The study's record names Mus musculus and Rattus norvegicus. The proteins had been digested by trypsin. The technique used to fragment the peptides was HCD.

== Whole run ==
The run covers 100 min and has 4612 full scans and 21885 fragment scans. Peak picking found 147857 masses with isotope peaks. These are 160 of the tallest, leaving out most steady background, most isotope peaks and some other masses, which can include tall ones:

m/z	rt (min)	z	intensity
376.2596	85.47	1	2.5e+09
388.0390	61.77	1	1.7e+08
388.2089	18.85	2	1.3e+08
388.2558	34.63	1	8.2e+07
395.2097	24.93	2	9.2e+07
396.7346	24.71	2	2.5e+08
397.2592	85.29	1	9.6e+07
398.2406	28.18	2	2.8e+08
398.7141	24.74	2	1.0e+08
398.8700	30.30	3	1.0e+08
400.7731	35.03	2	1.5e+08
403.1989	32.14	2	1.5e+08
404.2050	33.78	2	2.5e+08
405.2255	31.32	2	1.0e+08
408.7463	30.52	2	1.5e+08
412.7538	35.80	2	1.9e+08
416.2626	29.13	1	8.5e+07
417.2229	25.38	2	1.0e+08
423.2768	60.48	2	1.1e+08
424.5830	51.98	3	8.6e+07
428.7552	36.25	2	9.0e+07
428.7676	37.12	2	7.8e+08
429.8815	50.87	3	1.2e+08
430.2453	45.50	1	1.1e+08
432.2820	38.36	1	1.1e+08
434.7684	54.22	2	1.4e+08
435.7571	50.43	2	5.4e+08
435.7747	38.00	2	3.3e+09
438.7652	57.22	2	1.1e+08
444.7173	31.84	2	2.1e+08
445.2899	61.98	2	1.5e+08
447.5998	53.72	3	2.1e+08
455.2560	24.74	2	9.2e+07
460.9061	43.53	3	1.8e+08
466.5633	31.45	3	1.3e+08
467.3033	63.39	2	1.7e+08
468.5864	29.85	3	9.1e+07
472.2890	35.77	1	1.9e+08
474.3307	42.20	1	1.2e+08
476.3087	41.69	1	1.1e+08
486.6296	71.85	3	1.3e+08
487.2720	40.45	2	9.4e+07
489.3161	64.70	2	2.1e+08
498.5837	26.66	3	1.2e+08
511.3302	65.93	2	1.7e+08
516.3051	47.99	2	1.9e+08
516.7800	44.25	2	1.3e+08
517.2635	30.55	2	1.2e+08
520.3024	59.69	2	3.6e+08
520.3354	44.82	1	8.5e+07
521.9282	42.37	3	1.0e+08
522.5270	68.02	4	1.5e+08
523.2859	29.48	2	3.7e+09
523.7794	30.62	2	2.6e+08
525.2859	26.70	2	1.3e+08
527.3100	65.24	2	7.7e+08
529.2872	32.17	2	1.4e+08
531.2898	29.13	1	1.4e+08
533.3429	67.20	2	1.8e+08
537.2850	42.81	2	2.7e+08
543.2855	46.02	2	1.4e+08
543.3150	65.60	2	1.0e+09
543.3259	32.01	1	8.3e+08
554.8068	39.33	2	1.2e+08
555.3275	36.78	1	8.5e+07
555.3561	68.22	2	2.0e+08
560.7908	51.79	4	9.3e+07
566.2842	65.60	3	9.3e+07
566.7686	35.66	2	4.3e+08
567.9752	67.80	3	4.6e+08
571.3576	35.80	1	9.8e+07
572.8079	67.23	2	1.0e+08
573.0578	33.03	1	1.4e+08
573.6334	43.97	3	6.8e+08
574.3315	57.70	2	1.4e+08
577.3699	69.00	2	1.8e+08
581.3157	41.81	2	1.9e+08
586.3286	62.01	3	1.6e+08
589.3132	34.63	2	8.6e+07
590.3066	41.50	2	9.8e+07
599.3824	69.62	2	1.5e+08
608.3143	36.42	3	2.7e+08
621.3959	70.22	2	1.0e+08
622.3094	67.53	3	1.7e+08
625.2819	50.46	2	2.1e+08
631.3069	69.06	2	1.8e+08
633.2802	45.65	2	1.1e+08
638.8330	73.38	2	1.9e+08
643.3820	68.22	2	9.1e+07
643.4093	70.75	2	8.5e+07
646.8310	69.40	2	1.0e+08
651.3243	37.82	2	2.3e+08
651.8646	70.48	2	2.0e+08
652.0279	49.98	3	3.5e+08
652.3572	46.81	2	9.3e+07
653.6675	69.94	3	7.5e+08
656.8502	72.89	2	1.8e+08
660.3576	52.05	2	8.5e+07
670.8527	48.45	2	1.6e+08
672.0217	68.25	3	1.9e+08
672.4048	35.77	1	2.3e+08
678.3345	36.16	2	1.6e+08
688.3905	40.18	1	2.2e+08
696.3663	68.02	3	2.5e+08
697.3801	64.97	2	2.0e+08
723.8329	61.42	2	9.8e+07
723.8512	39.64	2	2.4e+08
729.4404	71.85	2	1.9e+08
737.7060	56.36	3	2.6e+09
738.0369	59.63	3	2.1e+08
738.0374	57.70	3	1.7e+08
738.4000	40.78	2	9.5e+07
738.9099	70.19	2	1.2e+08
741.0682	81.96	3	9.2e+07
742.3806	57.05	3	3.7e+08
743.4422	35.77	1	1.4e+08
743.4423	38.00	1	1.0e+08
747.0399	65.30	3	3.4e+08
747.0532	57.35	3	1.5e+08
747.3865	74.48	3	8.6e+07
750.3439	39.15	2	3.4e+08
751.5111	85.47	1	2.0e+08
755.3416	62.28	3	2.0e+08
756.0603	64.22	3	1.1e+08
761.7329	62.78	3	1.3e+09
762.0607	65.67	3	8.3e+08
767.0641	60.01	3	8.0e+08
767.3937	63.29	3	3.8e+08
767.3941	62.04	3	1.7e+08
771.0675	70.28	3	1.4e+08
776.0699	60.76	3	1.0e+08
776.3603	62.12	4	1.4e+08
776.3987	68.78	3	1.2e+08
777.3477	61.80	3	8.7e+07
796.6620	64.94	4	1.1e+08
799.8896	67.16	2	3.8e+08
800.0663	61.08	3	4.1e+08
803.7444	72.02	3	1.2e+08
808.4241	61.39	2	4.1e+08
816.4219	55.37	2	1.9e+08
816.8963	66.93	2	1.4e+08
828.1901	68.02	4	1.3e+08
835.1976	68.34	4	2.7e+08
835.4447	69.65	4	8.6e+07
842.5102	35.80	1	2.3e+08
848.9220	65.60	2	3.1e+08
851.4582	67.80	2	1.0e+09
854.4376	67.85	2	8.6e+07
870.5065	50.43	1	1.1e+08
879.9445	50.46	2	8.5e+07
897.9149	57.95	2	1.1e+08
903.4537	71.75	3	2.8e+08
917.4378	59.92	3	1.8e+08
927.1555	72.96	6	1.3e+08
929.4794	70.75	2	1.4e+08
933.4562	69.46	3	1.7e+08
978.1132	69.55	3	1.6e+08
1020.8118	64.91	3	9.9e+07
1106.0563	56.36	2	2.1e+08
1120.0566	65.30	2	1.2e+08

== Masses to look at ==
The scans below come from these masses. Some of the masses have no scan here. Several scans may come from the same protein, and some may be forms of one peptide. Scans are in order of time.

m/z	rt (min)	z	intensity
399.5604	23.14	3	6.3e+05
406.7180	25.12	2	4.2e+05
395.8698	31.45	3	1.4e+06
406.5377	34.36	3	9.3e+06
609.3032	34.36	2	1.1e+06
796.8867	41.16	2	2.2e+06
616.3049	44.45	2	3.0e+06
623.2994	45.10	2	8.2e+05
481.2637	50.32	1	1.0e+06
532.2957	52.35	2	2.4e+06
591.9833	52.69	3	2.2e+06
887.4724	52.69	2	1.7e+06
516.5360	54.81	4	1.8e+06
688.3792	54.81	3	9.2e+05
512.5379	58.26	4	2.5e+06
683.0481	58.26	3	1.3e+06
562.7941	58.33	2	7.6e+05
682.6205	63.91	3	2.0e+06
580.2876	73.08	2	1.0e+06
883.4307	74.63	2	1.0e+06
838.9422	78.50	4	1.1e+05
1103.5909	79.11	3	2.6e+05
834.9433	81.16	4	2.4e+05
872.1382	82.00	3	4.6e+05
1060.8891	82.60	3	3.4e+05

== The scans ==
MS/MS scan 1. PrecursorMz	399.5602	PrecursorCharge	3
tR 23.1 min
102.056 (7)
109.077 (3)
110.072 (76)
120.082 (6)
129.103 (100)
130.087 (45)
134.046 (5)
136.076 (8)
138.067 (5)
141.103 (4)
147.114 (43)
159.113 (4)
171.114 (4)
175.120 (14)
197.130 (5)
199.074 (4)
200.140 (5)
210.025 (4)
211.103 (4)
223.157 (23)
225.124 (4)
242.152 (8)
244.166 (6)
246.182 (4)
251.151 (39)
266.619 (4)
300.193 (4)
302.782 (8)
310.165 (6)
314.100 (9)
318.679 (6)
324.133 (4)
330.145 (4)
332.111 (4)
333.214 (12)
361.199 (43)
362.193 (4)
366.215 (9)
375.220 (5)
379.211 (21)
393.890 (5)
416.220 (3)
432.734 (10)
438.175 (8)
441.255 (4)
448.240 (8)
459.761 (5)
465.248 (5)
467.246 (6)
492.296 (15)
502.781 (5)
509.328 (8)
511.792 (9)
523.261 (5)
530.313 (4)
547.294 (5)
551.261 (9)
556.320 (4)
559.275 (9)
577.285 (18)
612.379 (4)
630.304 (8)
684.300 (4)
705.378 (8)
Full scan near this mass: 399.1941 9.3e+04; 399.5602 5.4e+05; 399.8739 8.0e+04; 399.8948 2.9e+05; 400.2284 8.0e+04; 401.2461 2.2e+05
Best candidate: HLQLKEDSVK - almost certain, 99%
Fragment assignments: 147.11 (y1); 246.18 (y2); 333.21 (y3); 448.24 (y4); 577.29 (y5); 705.38 (y6); 530.31 (y9 2+); 251.15 (b2); 379.21 (b3); 492.30 (b4); 375.22 (b6 2+); 432.73 (b7 2+); 129.10 (y1-H2O); 130.09 (y1-NH3); 559.28 (y5-H2O); 465.25 (y8-NH3 2+); 361.20 (b3-H2O); 366.22 (b6-H2O 2+); 467.25 (b8-H2O 2+); 223.16 (a2); 393.89 (prec-NH3 3+); 242.15 (int LQ); 314.10 (int EDS-H2O); 332.11 (int EDS); 102.06 (Imm-E); 110.07 (Imm-H)

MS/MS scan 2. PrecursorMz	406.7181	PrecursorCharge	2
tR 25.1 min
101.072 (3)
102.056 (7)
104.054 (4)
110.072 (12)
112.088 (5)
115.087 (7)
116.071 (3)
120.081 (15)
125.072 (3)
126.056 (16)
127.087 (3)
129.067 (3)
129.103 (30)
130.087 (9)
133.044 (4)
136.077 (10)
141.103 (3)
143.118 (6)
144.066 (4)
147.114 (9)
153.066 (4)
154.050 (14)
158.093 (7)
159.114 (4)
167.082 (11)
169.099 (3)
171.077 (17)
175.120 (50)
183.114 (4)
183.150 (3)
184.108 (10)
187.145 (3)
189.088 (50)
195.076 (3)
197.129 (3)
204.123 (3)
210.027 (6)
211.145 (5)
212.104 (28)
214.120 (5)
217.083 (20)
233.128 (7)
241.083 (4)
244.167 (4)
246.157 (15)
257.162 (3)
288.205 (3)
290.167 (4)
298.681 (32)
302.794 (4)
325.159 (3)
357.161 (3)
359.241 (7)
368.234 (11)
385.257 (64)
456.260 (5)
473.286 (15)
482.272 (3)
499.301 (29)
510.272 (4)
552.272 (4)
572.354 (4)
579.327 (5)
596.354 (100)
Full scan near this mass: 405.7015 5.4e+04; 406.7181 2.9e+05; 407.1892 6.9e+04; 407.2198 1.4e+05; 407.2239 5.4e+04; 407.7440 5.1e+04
Best candidate: SEPNPLR - almost certain, 98%
Fragment assignments: 175.12 (y1); 288.21 (y2); 385.26 (y3); 499.30 (y4); 596.35 (y5); 298.68 (y5 2+); 217.08 (b2); 158.09 (y1-NH3); 368.23 (y3-NH3); 482.27 (y4-NH3); 579.33 (y5-NH3); 290.17 (y5-NH3 2+); 189.09 (a2); 183.15 (int PL-CO); 184.11 (int PN-CO); 211.15 (int PL); 212.10 (int PN); 102.06 (Imm-E); 112.09 (Imm-R-NH3)

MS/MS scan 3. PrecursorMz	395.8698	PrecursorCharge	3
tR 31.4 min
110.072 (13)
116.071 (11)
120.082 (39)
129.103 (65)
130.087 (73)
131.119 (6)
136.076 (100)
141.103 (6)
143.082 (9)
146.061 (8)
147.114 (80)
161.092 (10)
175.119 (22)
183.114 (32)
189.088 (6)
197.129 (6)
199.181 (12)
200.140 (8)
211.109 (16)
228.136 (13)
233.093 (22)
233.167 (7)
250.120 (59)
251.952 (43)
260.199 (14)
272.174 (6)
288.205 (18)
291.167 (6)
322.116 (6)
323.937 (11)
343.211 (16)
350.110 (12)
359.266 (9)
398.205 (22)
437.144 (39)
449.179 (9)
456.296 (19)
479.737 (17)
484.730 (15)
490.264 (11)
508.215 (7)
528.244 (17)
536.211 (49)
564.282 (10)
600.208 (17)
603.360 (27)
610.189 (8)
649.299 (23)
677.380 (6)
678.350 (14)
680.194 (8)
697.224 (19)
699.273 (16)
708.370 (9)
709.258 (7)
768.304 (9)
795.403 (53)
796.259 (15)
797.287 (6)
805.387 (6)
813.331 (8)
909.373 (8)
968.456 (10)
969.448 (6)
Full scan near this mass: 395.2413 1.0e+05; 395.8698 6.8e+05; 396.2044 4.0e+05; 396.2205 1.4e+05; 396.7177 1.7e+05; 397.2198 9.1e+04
Best candidate: LNYSDHD[Dehydrated]VIK - about even, 40%; alternatively LNYSD[Dehydrated]HDVIK - about even, 40%; alternatively LNYS[Dehydrated]DHDVIK - less likely, 5%
Fragment assignments for the first candidate: 147.11 (y1); 260.20 (y2); 359.27 (y3); 708.37 (y6); 795.40 (y7); 398.21 (y7 2+); 479.74 (y8 2+); 228.14 (b2); 129.10 (y1-H2O); 130.09 (y1-NH3); 528.24 (y9-NH3 2+); 211.11 (b2-NH3); 909.37 (b8-NH3); 200.14 (a2); 350.11 (int DHD[Dehydrated]); 437.14 (int SDHD[Dehydrated]); 449.18 (int DHD[Dehydrated]V); 110.07 (Imm-H); 136.08 (Imm-Y)

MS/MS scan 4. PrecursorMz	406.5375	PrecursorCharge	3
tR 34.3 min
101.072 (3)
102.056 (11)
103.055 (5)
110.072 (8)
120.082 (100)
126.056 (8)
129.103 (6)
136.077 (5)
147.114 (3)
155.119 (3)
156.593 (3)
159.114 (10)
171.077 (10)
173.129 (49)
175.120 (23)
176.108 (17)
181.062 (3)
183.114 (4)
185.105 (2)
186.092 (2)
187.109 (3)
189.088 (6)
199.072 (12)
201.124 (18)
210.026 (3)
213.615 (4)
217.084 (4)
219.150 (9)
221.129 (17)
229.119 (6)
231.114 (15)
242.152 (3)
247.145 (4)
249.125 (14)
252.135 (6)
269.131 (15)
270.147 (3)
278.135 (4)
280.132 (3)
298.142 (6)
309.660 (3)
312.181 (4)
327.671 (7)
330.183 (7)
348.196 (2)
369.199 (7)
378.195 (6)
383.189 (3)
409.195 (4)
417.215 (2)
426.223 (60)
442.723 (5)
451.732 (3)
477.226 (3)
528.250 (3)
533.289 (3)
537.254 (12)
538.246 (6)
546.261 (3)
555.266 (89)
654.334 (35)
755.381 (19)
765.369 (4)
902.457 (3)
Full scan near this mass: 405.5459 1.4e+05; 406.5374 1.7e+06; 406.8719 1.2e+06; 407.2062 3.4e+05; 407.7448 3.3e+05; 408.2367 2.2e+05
Best candidate: ESVFTVEGGHR - almost certain, 99%
Fragment assignments: 175.12 (y1); 312.18 (y2); 156.59 (y2 2+); 369.20 (y3); 185.11 (y3 2+); 426.22 (y4); 213.62 (y4 2+); 555.27 (y5); 278.14 (y5 2+); 654.33 (y6); 327.67 (y6 2+); 755.38 (y7); 378.20 (y7 2+); 902.46 (y8); 451.73 (y8 2+); 217.08 (b2); 409.20 (y4-NH3); 537.25 (y5-H2O); 538.25 (y5-NH3); 269.13 (y5-H2O 2+); 442.72 (y8-H2O 2+); 199.07 (b2-H2O); 298.14 (b3-H2O); 546.26 (b5-H2O); 102.06 (a1); 189.09 (a2); 159.11 (int SV-CO); 173.13 (int TV-CO); 183.11 (int TV-H2O); 187.11 (int SV); 201.12 (int TV); 219.15 (int VF-CO); 221.13 (int FT-CO); 229.12 (int VE); 231.11 (int FT-H2O); 247.15 (int VF); 249.13 (int FT); 330.18 (int VFT-H2O); 348.20 (int VFT); 110.07 (Imm-H); 120.08 (Imm-F)

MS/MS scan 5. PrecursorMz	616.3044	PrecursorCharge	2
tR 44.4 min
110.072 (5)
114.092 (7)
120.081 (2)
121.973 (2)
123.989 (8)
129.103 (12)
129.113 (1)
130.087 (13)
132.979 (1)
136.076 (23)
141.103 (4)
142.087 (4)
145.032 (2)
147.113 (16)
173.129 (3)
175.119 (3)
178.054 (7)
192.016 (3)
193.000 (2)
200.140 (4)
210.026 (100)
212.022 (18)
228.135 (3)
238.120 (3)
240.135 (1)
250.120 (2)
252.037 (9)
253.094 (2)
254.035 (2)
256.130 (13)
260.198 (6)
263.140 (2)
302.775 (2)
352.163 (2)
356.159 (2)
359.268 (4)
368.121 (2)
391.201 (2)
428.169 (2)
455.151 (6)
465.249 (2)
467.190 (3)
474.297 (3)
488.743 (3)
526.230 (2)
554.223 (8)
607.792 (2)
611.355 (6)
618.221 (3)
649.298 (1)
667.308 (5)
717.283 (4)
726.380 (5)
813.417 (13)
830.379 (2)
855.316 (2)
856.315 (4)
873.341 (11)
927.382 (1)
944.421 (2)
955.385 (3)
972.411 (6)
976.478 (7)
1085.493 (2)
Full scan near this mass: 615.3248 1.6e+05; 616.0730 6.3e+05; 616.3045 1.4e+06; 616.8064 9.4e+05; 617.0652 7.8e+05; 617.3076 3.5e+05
Best candidate: [Formyl]-LNYSDHDVIK - highly likely, 85%
Fragment assignments: 147.11 (y1); 260.20 (y2); 359.27 (y3); 474.30 (y4); 611.36 (y5); 726.38 (y6); 813.42 (y7); 976.48 (y8); 488.74 (y8 2+); 142.09 (b1); 256.13 (b2); 873.34 (b7); 972.41 (b8); 1085.49 (b9); 129.10 (y1-H2O); 130.09 (y1-NH3); 238.12 (b2-H2O); 856.32 (b7-NH3); 428.17 (b7-H2O 2+); 955.39 (b8-NH3); 114.09 (a1); 228.14 (a2); 391.20 (a3); 944.42 (a8); 607.79 (prec-NH3 2+); 253.09 (int DH); 352.16 (int HDV); 368.12 (int DHD); 455.15 (int SDHD); 465.25 (int HDVI); 467.19 (int DHDV); 110.07 (Imm-H); 136.08 (Imm-Y)

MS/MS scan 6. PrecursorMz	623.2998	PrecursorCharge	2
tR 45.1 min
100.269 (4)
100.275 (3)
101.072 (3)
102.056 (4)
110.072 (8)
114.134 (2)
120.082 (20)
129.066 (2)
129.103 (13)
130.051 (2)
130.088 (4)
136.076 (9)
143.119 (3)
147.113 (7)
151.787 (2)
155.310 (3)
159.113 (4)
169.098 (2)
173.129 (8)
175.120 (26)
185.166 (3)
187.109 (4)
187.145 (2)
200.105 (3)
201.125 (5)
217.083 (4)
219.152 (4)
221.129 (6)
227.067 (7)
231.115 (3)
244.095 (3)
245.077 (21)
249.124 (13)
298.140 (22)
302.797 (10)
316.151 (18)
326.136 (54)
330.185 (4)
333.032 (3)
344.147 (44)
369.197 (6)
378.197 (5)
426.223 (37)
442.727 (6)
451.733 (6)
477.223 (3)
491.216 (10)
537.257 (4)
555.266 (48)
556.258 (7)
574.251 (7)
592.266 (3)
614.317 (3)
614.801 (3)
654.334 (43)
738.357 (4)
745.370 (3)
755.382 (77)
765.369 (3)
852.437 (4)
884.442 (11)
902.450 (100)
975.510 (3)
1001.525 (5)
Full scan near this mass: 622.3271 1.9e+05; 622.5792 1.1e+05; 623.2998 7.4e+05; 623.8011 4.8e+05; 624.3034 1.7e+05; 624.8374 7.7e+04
Against scan 4, this peptide measures about 27.99 Da heavier. The peaks in common include that scan's y3, y4, y5, y6, y7, y7 2+, y8 and y8 2+. Moved by the same mass: scan 4's b2 to 245.08.
Best candidate: [Formyl]-ESVFTVEGGHR - more likely than not, 75%; alternatively ES[Formyl]VFTVEGGHR - less likely, 15%
Fragment assignments for the first candidate: 175.12 (y1); 369.20 (y3); 426.22 (y4); 555.27 (y5); 654.33 (y6); 755.38 (y7); 378.20 (y7 2+); 902.45 (y8); 451.73 (y8 2+); 1001.53 (y9); 245.08 (b2); 344.15 (b3); 491.22 (b4); 592.27 (b5); 537.26 (y5-H2O); 738.36 (y7-NH3); 884.44 (y8-H2O); 442.73 (y8-H2O 2+); 227.07 (b2-H2O); 326.14 (b3-H2O); 574.25 (b5-H2O); 130.05 (a1); 217.08 (a2); 316.15 (a3); 159.11 (int SV-CO); 169.10 (int SV-H2O); 173.13 (int TV-CO); 187.11 (int SV); 201.13 (int TV); 221.13 (int FT-CO); 231.12 (int FT-H2O); 244.10 (int EGG); 249.12 (int FT); 102.06 (Imm-E); 110.07 (Imm-H); 120.08 (Imm-F)

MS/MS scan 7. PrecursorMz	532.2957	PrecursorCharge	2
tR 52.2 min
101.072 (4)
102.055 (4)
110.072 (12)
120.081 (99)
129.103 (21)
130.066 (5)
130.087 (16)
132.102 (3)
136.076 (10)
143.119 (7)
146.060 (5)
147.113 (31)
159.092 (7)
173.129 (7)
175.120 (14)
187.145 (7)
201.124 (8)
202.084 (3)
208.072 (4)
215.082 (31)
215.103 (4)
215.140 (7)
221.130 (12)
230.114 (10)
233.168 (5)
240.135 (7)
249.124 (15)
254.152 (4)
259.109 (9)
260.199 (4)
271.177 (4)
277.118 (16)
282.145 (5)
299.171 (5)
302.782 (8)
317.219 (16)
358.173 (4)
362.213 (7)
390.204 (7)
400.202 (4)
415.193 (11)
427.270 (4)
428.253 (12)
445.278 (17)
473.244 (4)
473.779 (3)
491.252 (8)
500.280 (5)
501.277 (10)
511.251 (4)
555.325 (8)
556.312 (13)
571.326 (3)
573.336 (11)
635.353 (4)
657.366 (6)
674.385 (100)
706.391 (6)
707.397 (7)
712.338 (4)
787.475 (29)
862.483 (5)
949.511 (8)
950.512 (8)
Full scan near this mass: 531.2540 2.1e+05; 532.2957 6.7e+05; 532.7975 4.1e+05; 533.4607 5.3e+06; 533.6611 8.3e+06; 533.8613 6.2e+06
Best candidate: [Formyl]-TFITQQGIK - highly likely, 90%
Fragment assignments: 147.11 (y1); 260.20 (y2); 317.22 (y3); 445.28 (y4); 573.34 (y5); 674.39 (y6); 787.48 (y7); 277.12 (b2); 390.20 (b3); 491.25 (b4); 129.10 (y1-H2O); 130.09 (y1-NH3); 427.27 (y4-H2O); 428.25 (y4-NH3); 556.31 (y5-NH3); 657.37 (y6-NH3); 259.11 (b2-H2O); 473.24 (b4-H2O); 102.06 (a1); 249.12 (a2); 362.21 (a3); 187.15 (int IT-CO); 215.14 (int IT); 230.11 (int TQ); 299.17 (int QGI); 358.17 (int TQQ); 415.19 (int TQQG); 101.07 (Imm-Q); 120.08 (Imm-F)

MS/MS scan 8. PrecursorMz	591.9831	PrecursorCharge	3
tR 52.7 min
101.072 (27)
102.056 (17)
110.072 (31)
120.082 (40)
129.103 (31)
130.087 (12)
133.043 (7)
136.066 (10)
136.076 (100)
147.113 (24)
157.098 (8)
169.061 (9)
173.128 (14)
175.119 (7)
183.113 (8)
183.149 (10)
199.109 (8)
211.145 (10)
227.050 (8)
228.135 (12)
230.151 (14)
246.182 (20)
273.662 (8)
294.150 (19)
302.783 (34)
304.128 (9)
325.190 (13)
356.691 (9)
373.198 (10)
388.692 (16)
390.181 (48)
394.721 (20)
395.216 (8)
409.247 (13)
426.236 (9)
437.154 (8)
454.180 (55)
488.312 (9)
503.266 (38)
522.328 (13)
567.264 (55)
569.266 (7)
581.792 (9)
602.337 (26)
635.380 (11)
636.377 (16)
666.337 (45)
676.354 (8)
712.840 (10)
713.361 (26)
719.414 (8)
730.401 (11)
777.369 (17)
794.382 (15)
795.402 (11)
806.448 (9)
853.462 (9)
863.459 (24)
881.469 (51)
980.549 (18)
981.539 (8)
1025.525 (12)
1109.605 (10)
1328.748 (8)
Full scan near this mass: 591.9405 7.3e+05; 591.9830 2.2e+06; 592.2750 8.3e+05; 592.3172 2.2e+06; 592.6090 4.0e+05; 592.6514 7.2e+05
Best candidate: IPTPLNTSGVQVIC[Carbamidomethyl]M[Oxidation]K - almost certain, 98%
Fragment assignments: 147.11 (y1); 294.15 (y2); 454.18 (y3); 567.26 (y4); 666.34 (y5); 794.38 (y6); 211.15 (b2); 409.25 (b4); 522.33 (b5); 636.38 (b6); 881.47 (b9); 980.55 (b10); 129.10 (y1-H2O); 130.09 (y1-NH3); 230.15 (y2-CH4SO); 390.18 (y3-CH4SO); 437.15 (y3-NH3); 503.27 (y4-CH4SO); 602.34 (y5-CH4SO); 777.37 (y6-NH3); 719.41 (b7-H2O); 806.45 (b8-H2O); 863.46 (b9-H2O); 183.15 (a2); 325.19 (int PLN); 426.24 (int TPLN); 101.07 (Imm-Q); 133.04 (Imm-C(cam))

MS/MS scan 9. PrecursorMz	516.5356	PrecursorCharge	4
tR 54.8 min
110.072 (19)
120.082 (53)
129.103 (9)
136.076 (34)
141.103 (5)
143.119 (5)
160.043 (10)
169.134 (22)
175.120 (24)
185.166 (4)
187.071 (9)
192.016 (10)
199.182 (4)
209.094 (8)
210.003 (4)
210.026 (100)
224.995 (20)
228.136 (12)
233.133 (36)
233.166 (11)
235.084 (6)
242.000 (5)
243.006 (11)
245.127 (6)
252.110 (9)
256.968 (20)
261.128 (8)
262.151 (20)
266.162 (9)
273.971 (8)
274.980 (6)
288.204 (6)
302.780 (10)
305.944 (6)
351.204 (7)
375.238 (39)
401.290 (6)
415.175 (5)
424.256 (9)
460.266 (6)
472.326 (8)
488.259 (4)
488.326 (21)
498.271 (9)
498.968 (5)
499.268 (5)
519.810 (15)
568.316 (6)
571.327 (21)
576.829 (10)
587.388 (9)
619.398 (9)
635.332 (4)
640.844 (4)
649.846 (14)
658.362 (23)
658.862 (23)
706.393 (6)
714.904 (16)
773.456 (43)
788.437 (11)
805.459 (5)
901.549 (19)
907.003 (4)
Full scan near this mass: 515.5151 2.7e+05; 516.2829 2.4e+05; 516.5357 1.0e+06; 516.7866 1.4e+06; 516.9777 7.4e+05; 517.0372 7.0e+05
Best candidate: M[Oxidation]IGGLFIYNHKGEVLISR - almost certain, 99%
Fragment assignments: 175.12 (y1); 262.15 (y2); 375.24 (y3); 488.33 (y4); 587.39 (y5); 773.46 (y7); 901.55 (y8); 519.81 (y9 2+); 576.83 (y10 2+); 658.36 (y11 2+); 714.90 (y12 2+); 788.44 (y13 2+); 261.13 (b2); 488.26 (b5); 635.33 (b6); 245.13 (y2-NH3); 568.32 (y10-NH3 2+); 649.85 (y11-NH3 2+); 706.39 (y12-NH3 2+); 424.26 (b5-CH4SO); 571.33 (b6-CH4SO); 233.13 (a2); 187.07 (int GE); 228.14 (int IGG); 252.11 (int NH); 266.16 (int HK); 415.18 (int YNH); 110.07 (Imm-H); 120.08 (Imm-F); 136.08 (Imm-Y); 658.86 (y11 2+ isotope)

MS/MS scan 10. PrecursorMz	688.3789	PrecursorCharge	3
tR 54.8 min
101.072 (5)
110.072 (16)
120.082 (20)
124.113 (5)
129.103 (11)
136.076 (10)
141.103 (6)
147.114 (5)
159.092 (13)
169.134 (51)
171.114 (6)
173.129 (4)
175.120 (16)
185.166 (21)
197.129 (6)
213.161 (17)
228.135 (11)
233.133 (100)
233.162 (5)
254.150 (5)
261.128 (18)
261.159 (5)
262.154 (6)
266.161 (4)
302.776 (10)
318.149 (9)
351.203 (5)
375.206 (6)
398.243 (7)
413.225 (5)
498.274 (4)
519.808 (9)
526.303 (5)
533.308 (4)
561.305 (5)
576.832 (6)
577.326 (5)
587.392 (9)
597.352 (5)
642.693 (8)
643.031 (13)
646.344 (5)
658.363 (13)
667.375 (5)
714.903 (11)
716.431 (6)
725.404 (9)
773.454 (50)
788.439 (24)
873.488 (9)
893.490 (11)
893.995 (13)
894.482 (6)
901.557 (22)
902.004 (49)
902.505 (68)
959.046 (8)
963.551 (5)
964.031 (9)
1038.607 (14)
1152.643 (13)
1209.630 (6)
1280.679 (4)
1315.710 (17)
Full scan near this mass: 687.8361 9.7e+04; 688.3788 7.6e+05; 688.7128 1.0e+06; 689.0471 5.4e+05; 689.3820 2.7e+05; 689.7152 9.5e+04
Same neutral mass as scan 9, at another charge and at about the same time. Recurring here: scan 9's y5, y7, y8, y9 2+, y10 2+, y11 2+, y12 2+ and y13 2+.
Best candidate: M[Oxidation]IGGLFIYNHKGEVLISR - almost certain, 99%
Fragment assignments: 175.12 (y1); 262.15 (y2); 587.39 (y5); 716.43 (y6); 773.45 (y7); 901.56 (y8); 1038.61 (y9); 519.81 (y9 2+); 1152.64 (y10); 576.83 (y10 2+); 1315.71 (y11); 658.36 (y11 2+); 714.90 (y12 2+); 788.44 (y13 2+); 873.49 (y15 2+); 902.00 (y16 2+); 261.13 (b2); 318.15 (b3); 893.49 (y16-NH3 2+); 197.13 (b2-CH4SO); 254.15 (b3-CH4SO); 233.13 (a2); 171.11 (int IG); 185.17 (int VL-CO); 213.16 (int VL); 228.14 (int IGG); 261.16 (int LF); 266.16 (int HK); 375.21 (int GGLF); 110.07 (Imm-H); 120.08 (Imm-F); 136.08 (Imm-Y); 894.00 (y16-NH3 2+ isotope); 902.51 (y16 2+ isotope)

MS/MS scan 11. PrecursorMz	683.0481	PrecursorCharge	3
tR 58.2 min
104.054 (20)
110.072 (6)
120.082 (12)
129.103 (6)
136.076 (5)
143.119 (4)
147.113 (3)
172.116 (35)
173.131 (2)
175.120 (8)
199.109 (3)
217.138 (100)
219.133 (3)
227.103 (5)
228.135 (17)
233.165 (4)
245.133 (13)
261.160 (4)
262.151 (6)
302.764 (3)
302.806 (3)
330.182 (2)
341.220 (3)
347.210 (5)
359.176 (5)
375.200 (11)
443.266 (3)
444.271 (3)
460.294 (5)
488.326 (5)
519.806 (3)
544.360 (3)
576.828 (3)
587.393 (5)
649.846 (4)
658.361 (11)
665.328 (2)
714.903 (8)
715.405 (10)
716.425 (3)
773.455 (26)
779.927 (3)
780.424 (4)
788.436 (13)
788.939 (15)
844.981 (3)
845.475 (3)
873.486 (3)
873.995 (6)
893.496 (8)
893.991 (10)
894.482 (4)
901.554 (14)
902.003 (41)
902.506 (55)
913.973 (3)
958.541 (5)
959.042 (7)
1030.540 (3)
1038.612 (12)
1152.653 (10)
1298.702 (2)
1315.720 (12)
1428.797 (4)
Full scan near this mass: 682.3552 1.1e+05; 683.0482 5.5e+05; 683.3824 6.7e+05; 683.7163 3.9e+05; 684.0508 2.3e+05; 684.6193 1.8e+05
Against scan 9, this peptide measures about 15.99 Da lighter. The peaks in common include scan 9's y5, y7, y8, y9 2+, y10 2+, y11 2+, y12 2+ and y13 2+. Moved by the same mass: that scan's b2 to 245.13.
Best candidate: MIGGLFIYNHKGEVLISR - almost certain, 99%
Fragment assignments: 175.12 (y1); 262.15 (y2); 488.33 (y4); 587.39 (y5); 716.43 (y6); 773.46 (y7); 901.55 (y8); 1038.61 (y9); 519.81 (y9 2+); 1152.65 (y10); 576.83 (y10 2+); 1315.72 (y11); 658.36 (y11 2+); 1428.80 (y12); 714.90 (y12 2+); 788.44 (y13 2+); 844.98 (y14 2+); 873.49 (y15 2+); 902.00 (y16 2+); 958.54 (y17 2+); 245.13 (b2); 359.18 (b4); 893.50 (b16 2+); 1298.70 (y11-NH3); 649.85 (y11-NH3 2+); 779.93 (y13-NH3 2+); 217.14 (a2); 228.14 (int IGG); 233.17 (int LF-CO); 261.16 (int LF); 341.22 (int IGGL); 104.05 (Imm-M); 110.07 (Imm-H); 120.08 (Imm-F); 136.08 (Imm-Y); 715.41 (y12 2+ isotope); 780.42 (y13-NH3 2+ isotope); 788.94 (y13 2+ isotope); 845.48 (y14 2+ isotope); 874.00 (y15 2+ isotope); 893.99 (b16 2+ isotope); 902.51 (y16 2+ isotope); 959.04 (y17 2+ isotope)

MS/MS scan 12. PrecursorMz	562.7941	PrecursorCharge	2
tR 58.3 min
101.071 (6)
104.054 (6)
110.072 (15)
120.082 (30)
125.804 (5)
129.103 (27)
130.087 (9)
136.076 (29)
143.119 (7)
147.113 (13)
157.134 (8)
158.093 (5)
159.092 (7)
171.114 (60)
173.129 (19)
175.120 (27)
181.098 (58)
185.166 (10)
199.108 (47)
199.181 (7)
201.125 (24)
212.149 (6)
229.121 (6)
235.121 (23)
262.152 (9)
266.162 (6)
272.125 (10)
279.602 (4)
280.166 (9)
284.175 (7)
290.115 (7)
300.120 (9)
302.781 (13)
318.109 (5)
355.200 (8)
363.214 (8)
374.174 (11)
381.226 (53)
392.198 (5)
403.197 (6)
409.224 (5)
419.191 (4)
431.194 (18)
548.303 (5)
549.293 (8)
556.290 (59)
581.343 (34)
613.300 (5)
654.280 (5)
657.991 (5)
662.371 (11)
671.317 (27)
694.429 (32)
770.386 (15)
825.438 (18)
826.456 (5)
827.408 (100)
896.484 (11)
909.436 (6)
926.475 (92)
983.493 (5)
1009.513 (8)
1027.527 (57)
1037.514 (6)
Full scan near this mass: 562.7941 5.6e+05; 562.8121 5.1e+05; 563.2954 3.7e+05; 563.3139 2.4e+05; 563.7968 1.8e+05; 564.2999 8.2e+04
Best candidate: PTVGVDFFSR - almost certain, 99%
Fragment assignments: 175.12 (y1); 262.15 (y2); 409.22 (y3); 556.29 (y4); 671.32 (y5); 770.39 (y6); 827.41 (y7); 926.48 (y8); 1027.53 (y9); 199.11 (b2); 355.20 (b4); 158.09 (y1-NH3); 392.20 (y3-NH3); 1009.51 (y9-H2O); 181.10 (b2-H2O); 280.17 (b3-H2O); 171.11 (a2); 173.13 (int TV-CO); 201.13 (int TV); 272.13 (int GVD); 419.19 (int GVDF); 120.08 (Imm-F)

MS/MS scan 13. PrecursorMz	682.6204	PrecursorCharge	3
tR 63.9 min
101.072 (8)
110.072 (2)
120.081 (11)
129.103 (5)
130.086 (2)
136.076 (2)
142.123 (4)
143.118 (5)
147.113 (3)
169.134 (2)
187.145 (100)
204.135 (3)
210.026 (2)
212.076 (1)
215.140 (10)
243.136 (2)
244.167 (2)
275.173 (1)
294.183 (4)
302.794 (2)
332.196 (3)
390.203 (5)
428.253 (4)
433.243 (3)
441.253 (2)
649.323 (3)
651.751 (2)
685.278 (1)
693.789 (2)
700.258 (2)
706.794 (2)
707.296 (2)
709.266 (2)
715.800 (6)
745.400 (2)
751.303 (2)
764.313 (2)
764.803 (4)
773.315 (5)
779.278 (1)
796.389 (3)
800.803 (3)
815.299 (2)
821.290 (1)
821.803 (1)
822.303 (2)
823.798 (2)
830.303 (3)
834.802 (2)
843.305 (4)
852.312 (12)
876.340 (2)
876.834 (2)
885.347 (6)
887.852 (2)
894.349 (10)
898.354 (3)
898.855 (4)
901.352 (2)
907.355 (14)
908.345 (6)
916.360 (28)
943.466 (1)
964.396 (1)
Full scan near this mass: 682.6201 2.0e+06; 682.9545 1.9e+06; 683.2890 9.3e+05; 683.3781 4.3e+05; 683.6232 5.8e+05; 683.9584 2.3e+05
Best candidate: unidentified

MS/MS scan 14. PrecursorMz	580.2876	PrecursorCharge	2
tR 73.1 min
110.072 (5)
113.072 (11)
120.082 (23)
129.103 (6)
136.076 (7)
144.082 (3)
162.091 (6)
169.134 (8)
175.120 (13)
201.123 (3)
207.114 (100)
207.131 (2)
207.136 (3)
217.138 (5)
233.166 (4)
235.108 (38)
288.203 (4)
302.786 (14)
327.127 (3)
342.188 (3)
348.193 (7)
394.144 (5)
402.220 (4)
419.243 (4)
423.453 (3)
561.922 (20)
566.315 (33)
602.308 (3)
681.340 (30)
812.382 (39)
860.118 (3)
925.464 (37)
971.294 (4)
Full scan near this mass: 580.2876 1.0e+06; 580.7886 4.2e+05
Best candidate: SFLMDFMLR - almost certain, 99%
Fragment assignments: 175.12 (y1); 288.20 (y2); 419.24 (y3); 566.32 (y4); 681.34 (y5); 812.38 (y6); 925.46 (y7); 235.11 (b2); 348.19 (b3); 402.22 (y3-NH3); 207.11 (a2); 394.14 (int MDF); 120.08 (Imm-F)

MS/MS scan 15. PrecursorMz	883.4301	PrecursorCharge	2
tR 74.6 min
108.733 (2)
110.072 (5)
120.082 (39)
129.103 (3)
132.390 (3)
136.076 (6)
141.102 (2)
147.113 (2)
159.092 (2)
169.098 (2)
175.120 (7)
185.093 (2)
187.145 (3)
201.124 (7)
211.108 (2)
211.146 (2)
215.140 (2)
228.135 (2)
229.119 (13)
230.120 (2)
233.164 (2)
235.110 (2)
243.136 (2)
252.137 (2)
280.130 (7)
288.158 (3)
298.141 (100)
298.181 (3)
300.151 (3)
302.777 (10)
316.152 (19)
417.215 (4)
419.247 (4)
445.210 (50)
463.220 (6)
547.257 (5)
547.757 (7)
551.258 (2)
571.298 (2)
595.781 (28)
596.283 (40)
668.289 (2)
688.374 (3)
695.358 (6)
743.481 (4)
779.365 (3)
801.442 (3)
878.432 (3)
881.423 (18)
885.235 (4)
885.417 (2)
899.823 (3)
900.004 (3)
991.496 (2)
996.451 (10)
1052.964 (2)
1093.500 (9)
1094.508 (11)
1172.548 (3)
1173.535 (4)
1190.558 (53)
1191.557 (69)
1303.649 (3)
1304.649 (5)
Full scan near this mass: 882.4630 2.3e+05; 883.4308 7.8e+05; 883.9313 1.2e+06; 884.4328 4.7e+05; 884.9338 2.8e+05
Best candidate: [Formyl]-SISFIPPDGEFELMR - highly likely, 85%
Fragment assignments: 175.12 (y1); 419.25 (y3); 695.36 (y5); 881.42 (y7); 996.45 (y8); 1093.50 (y9); 547.26 (y9 2+); 1190.56 (y10); 595.78 (y10 2+); 1303.65 (y11); 229.12 (b2); 316.15 (b3); 463.22 (b4); 1172.55 (y10-H2O); 1173.54 (y10-NH3); 211.11 (b2-H2O); 298.14 (b3-H2O); 445.21 (b4-H2O); 201.12 (a2); 288.16 (a3); 211.15 (int IP); 215.14 (int EL-CO); 235.11 (int SF); 243.14 (int EL); 120.08 (Imm-F); 596.28 (y10 2+ isotope); 1094.51 (y9 isotope); 1191.56 (y10 isotope); 1304.65 (y11 isotope)

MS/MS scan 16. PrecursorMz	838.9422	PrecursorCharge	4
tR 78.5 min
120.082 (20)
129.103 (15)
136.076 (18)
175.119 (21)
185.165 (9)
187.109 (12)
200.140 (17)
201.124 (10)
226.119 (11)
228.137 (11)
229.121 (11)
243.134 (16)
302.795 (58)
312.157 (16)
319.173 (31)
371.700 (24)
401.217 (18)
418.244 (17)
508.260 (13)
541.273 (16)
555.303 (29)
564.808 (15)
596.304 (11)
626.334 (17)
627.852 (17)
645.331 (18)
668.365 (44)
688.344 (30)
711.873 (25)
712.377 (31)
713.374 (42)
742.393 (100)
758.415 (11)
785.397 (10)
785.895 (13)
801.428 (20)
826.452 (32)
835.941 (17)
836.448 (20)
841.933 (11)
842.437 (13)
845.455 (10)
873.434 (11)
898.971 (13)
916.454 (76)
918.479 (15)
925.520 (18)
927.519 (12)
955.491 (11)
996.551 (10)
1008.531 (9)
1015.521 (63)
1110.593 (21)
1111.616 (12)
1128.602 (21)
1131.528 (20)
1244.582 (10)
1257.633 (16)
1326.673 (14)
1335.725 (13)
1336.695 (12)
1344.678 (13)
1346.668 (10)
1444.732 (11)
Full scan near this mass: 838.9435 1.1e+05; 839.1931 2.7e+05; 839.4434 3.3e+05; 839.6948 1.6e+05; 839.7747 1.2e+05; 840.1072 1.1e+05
Best candidate: [Formyl]-RNELFLDVLESVNLLM[Oxidation]SPQGQVLSAHVSGR - less likely, 25%
Fragment assignments: 175.12 (y1); 319.17 (y3); 418.24 (y4); 555.30 (y5); 626.33 (y6); 713.37 (y7); 826.45 (y8); 925.52 (y9); 1110.59 (y11); 1335.73 (y13); 668.37 (y13 2+); 711.87 (y14 2+); 785.40 (y15 2+); 841.93 (y16 2+); 955.49 (y18 2+); 742.39 (y21 3+); 541.27 (b4); 688.34 (b5); 801.43 (b6); 401.22 (b6 2+); 916.45 (b7); 1015.52 (b8); 508.26 (b8 2+); 1128.60 (b9); 564.81 (b9 2+); 1257.63 (b10); 1344.68 (b11); 835.94 (b14 2+); 1326.67 (b11-H2O); 187.11 (int SV); 201.12 (int LS); 226.12 (int PQ); 229.12 (int LD); 243.13 (int EL); 120.08 (Imm-F); 712.38 (y14 2+ isotope); 785.90 (y15 2+ isotope); 836.45 (b14 2+ isotope); 842.44 (y16 2+ isotope)

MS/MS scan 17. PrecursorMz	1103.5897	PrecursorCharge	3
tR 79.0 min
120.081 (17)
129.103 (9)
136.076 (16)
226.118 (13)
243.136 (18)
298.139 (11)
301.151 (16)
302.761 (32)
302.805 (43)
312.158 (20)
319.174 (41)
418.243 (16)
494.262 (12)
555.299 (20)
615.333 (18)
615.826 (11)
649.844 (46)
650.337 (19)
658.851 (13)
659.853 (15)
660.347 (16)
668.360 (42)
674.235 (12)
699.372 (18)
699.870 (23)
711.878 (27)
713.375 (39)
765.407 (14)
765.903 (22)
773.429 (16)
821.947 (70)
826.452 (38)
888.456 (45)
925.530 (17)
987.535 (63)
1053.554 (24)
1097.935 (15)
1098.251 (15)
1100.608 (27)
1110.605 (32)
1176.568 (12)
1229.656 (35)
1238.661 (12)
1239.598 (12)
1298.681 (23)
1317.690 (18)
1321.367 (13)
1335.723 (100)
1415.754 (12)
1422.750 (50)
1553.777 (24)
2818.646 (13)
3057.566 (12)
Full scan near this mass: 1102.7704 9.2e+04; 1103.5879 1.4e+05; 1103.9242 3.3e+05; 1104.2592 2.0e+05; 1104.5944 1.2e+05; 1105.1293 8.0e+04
Best candidate: RNELFLDVLESVNLLMSPQGQVLSAHVSGR - almost certain, 99%
Fragment assignments: 319.17 (y3); 418.24 (y4); 555.30 (y5); 713.38 (y7); 826.45 (y8); 925.53 (y9); 1110.61 (y11); 1238.66 (y12); 1335.72 (y13); 668.36 (y13 2+); 1422.75 (y14); 711.88 (y14 2+); 1553.78 (y15); 660.35 (b5); 773.43 (b6); 888.46 (b7); 987.54 (b8); 494.26 (b8 2+); 1100.61 (b9); 1229.66 (b10); 615.33 (b10 2+); 658.85 (b11 2+); 1415.75 (b12); 765.41 (b13 2+); 821.95 (b14 2+); 1298.68 (b23 2+); 1317.69 (y13-H2O); 659.85 (y13-NH3 2+); 649.84 (b11-H2O 2+); 650.34 (b11-NH3 2+); 699.37 (b12-H2O 2+); 699.87 (b12-NH3 2+); 226.12 (int PQ); 243.14 (int EL); 301.15 (int SVN); 120.08 (Imm-F); 765.90 (b13 2+ isotope)

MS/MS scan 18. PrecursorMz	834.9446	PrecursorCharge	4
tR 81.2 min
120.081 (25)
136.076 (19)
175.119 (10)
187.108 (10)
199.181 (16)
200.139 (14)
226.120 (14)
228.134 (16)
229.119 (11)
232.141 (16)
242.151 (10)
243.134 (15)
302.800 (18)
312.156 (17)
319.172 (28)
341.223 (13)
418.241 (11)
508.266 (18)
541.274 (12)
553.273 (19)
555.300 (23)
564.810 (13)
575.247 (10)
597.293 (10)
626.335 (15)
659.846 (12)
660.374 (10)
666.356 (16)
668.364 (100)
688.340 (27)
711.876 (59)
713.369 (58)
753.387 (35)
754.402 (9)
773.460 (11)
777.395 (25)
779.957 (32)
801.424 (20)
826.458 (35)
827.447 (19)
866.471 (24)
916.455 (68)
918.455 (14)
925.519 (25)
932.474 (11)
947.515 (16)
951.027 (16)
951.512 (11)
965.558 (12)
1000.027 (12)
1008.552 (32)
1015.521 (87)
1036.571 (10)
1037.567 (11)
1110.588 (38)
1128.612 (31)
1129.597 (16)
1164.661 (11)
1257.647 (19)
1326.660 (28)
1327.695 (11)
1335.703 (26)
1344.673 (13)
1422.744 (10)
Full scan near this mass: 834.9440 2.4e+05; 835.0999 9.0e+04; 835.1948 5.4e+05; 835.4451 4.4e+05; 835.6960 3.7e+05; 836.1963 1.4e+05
Best candidate: no reliable match

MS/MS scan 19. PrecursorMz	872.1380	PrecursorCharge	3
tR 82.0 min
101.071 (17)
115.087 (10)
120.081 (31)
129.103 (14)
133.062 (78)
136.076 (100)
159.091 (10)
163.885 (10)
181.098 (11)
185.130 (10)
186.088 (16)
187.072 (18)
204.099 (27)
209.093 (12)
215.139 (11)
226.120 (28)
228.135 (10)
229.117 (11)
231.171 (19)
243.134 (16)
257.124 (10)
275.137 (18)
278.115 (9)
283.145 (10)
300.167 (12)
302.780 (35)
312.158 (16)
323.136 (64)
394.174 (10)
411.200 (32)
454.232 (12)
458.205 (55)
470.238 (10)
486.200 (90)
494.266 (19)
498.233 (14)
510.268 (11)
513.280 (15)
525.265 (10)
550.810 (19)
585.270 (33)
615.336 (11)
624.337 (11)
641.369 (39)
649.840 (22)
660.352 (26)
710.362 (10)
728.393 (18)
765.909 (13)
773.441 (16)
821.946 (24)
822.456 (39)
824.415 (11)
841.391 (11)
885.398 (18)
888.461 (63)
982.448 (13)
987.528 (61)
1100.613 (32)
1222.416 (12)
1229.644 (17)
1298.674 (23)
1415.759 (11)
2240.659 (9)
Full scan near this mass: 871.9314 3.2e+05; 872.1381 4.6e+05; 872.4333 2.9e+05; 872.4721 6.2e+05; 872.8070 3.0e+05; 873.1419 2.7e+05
Relative to scan 17, this peptide measures about 694.36 Da lighter. The peaks in common include scan 17's b6, b7, b8, b8 2+, b9, b10 2+, b12 and b14 2+. Moved by the same mass: scan 17's y9 to 231.17 (y2 here), y13 to 641.37 (y6 here), y14 to 728.39 (y7 here).
Best candidate: RNELFLDVLESVNLLMSPQGQVL - almost certain, 99%
Fragment assignments: 231.17 (y2); 641.37 (y6); 728.39 (y7); 513.28 (b4); 660.35 (b5); 773.44 (b6); 888.46 (b7); 987.53 (b8); 494.27 (b8 2+); 1100.61 (b9); 550.81 (b9 2+); 615.34 (b10 2+); 1415.76 (b12); 821.95 (b14 2+); 624.34 (y6-NH3); 1298.67 (b11-H2O); 649.84 (b11-H2O 2+); 411.20 (int PQGQ); 510.27 (int PQGQV); 101.07 (Imm-Q); 120.08 (Imm-F)

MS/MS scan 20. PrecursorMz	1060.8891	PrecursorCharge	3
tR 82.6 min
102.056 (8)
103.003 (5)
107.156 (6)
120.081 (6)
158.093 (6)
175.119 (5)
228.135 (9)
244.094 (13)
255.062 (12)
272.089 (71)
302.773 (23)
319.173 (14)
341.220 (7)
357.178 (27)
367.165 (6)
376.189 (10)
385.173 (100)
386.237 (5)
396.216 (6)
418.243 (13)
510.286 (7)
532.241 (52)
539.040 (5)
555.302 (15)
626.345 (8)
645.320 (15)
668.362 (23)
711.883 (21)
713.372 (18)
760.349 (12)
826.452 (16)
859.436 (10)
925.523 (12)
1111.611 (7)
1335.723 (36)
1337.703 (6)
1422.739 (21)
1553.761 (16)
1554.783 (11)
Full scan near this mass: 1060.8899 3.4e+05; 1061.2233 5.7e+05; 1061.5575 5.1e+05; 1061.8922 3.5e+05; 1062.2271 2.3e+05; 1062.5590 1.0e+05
Relative to scan 17, the neutral mass is about 128.10 Da lighter. The peaks in common include scan 17's y7, y8, y9, y13, y13 2+, y14, y14 2+ and y15. Moved by the same mass: that scan's b5 to 532.24 (b4 here), b6 to 645.32 (b5 here), b7 to 760.35 (b6 here), b8 to 859.44 (b7 here).
Best candidate: [Formyl]-NELFLDVLESVNLLMSPQGQVLSAHVSGR - highly likely, 90%
Fragment assignments: 175.12 (y1); 319.17 (y3); 418.24 (y4); 555.30 (y5); 626.35 (y6); 713.37 (y7); 826.45 (y8); 925.52 (y9); 1335.72 (y13); 668.36 (y13 2+); 1422.74 (y14); 711.88 (y14 2+); 1553.76 (y15); 272.09 (b2); 385.17 (b3); 532.24 (b4); 645.32 (b5); 760.35 (b6); 859.44 (b7); 158.09 (y1-NH3); 255.06 (b2-NH3); 367.17 (b3-H2O); 244.09 (a2); 357.18 (a3); 228.14 (int NL); 341.22 (int NLL); 376.19 (int FLD); 102.06 (Imm-E); 120.08 (Imm-F)

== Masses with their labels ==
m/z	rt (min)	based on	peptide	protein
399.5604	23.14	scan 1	HLQLKEDSVK	Atl1
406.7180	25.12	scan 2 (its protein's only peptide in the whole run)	SEPNPLR	Smim18 (rests on one peptide)
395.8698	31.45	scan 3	LNYSDHD[Dehydrated]VIK (site uncertain)	Ap2m1
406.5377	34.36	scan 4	ESVFTVEGGHR	Phb2
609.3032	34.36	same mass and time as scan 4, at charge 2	ESVFTVEGGHR	Phb2
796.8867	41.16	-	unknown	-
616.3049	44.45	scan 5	[Formyl]-LNYSDHDVIK	Ap2m1
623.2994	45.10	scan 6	[Formyl]-ESVFTVEGGHR (site uncertain)	Phb2
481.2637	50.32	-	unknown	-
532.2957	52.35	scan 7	[Formyl]-TFITQQGIK	Ap2m1
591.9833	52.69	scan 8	IPTPLNTSGVQVIC[Carbamidomethyl]M[Oxidation]K	Ap2m1
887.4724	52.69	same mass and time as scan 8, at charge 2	IPTPLNTSGVQVIC[Carbamidomethyl]M[Oxidation]K	Ap2m1
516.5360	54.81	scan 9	M[Oxidation]IGGLFIYNHKGEVLISR	Ap2m1
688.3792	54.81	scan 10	M[Oxidation]IGGLFIYNHKGEVLISR	Ap2m1
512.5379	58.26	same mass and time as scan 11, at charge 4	MIGGLFIYNHKGEVLISR	Ap2m1
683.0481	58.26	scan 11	MIGGLFIYNHKGEVLISR	Ap2m1
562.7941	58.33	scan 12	PTVGVDFFSR	Rab39b (or a close relative)
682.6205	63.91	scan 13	unknown	-
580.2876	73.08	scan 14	SFLMDFMLR	Atl1
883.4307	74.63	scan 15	[Formyl]-SISFIPPDGEFELMR	Ap2m1
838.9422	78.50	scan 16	[Formyl]-RNELFLDVLESVNLLM[Oxidation]SPQGQVLSAHVSGR (only a guess)	Ap2m1, if the peptide is right
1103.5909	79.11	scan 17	RNELFLDVLESVNLLMSPQGQVLSAHVSGR	Ap2m1
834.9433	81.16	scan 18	unknown	-
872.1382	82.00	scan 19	RNELFLDVLESVNLLMSPQGQVL	Ap2m1
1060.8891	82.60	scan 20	[Formyl]-NELFLDVLESVNLLMSPQGQVLSAHVSGR	Ap2m1

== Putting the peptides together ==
- Scans 1 and 14: 2 peptides of Atlastin-1 (Atl1, Q6PST4, Rattus norvegicus). These scans cover residues 81-89 and 391-400 of its 558 residues.
- Scans 3, 5, 7, 8, 9, 10, 11, 15, 17, 19 and 20: 8 peptides of AP-2 complex subunit mu (Ap2m1, P84091, Mus musculus). These scans cover residues 1-18, 131-139, 170-199, 262-276, 324-339 and 411-420 of its 435 residues. Scan 16 may belong here too.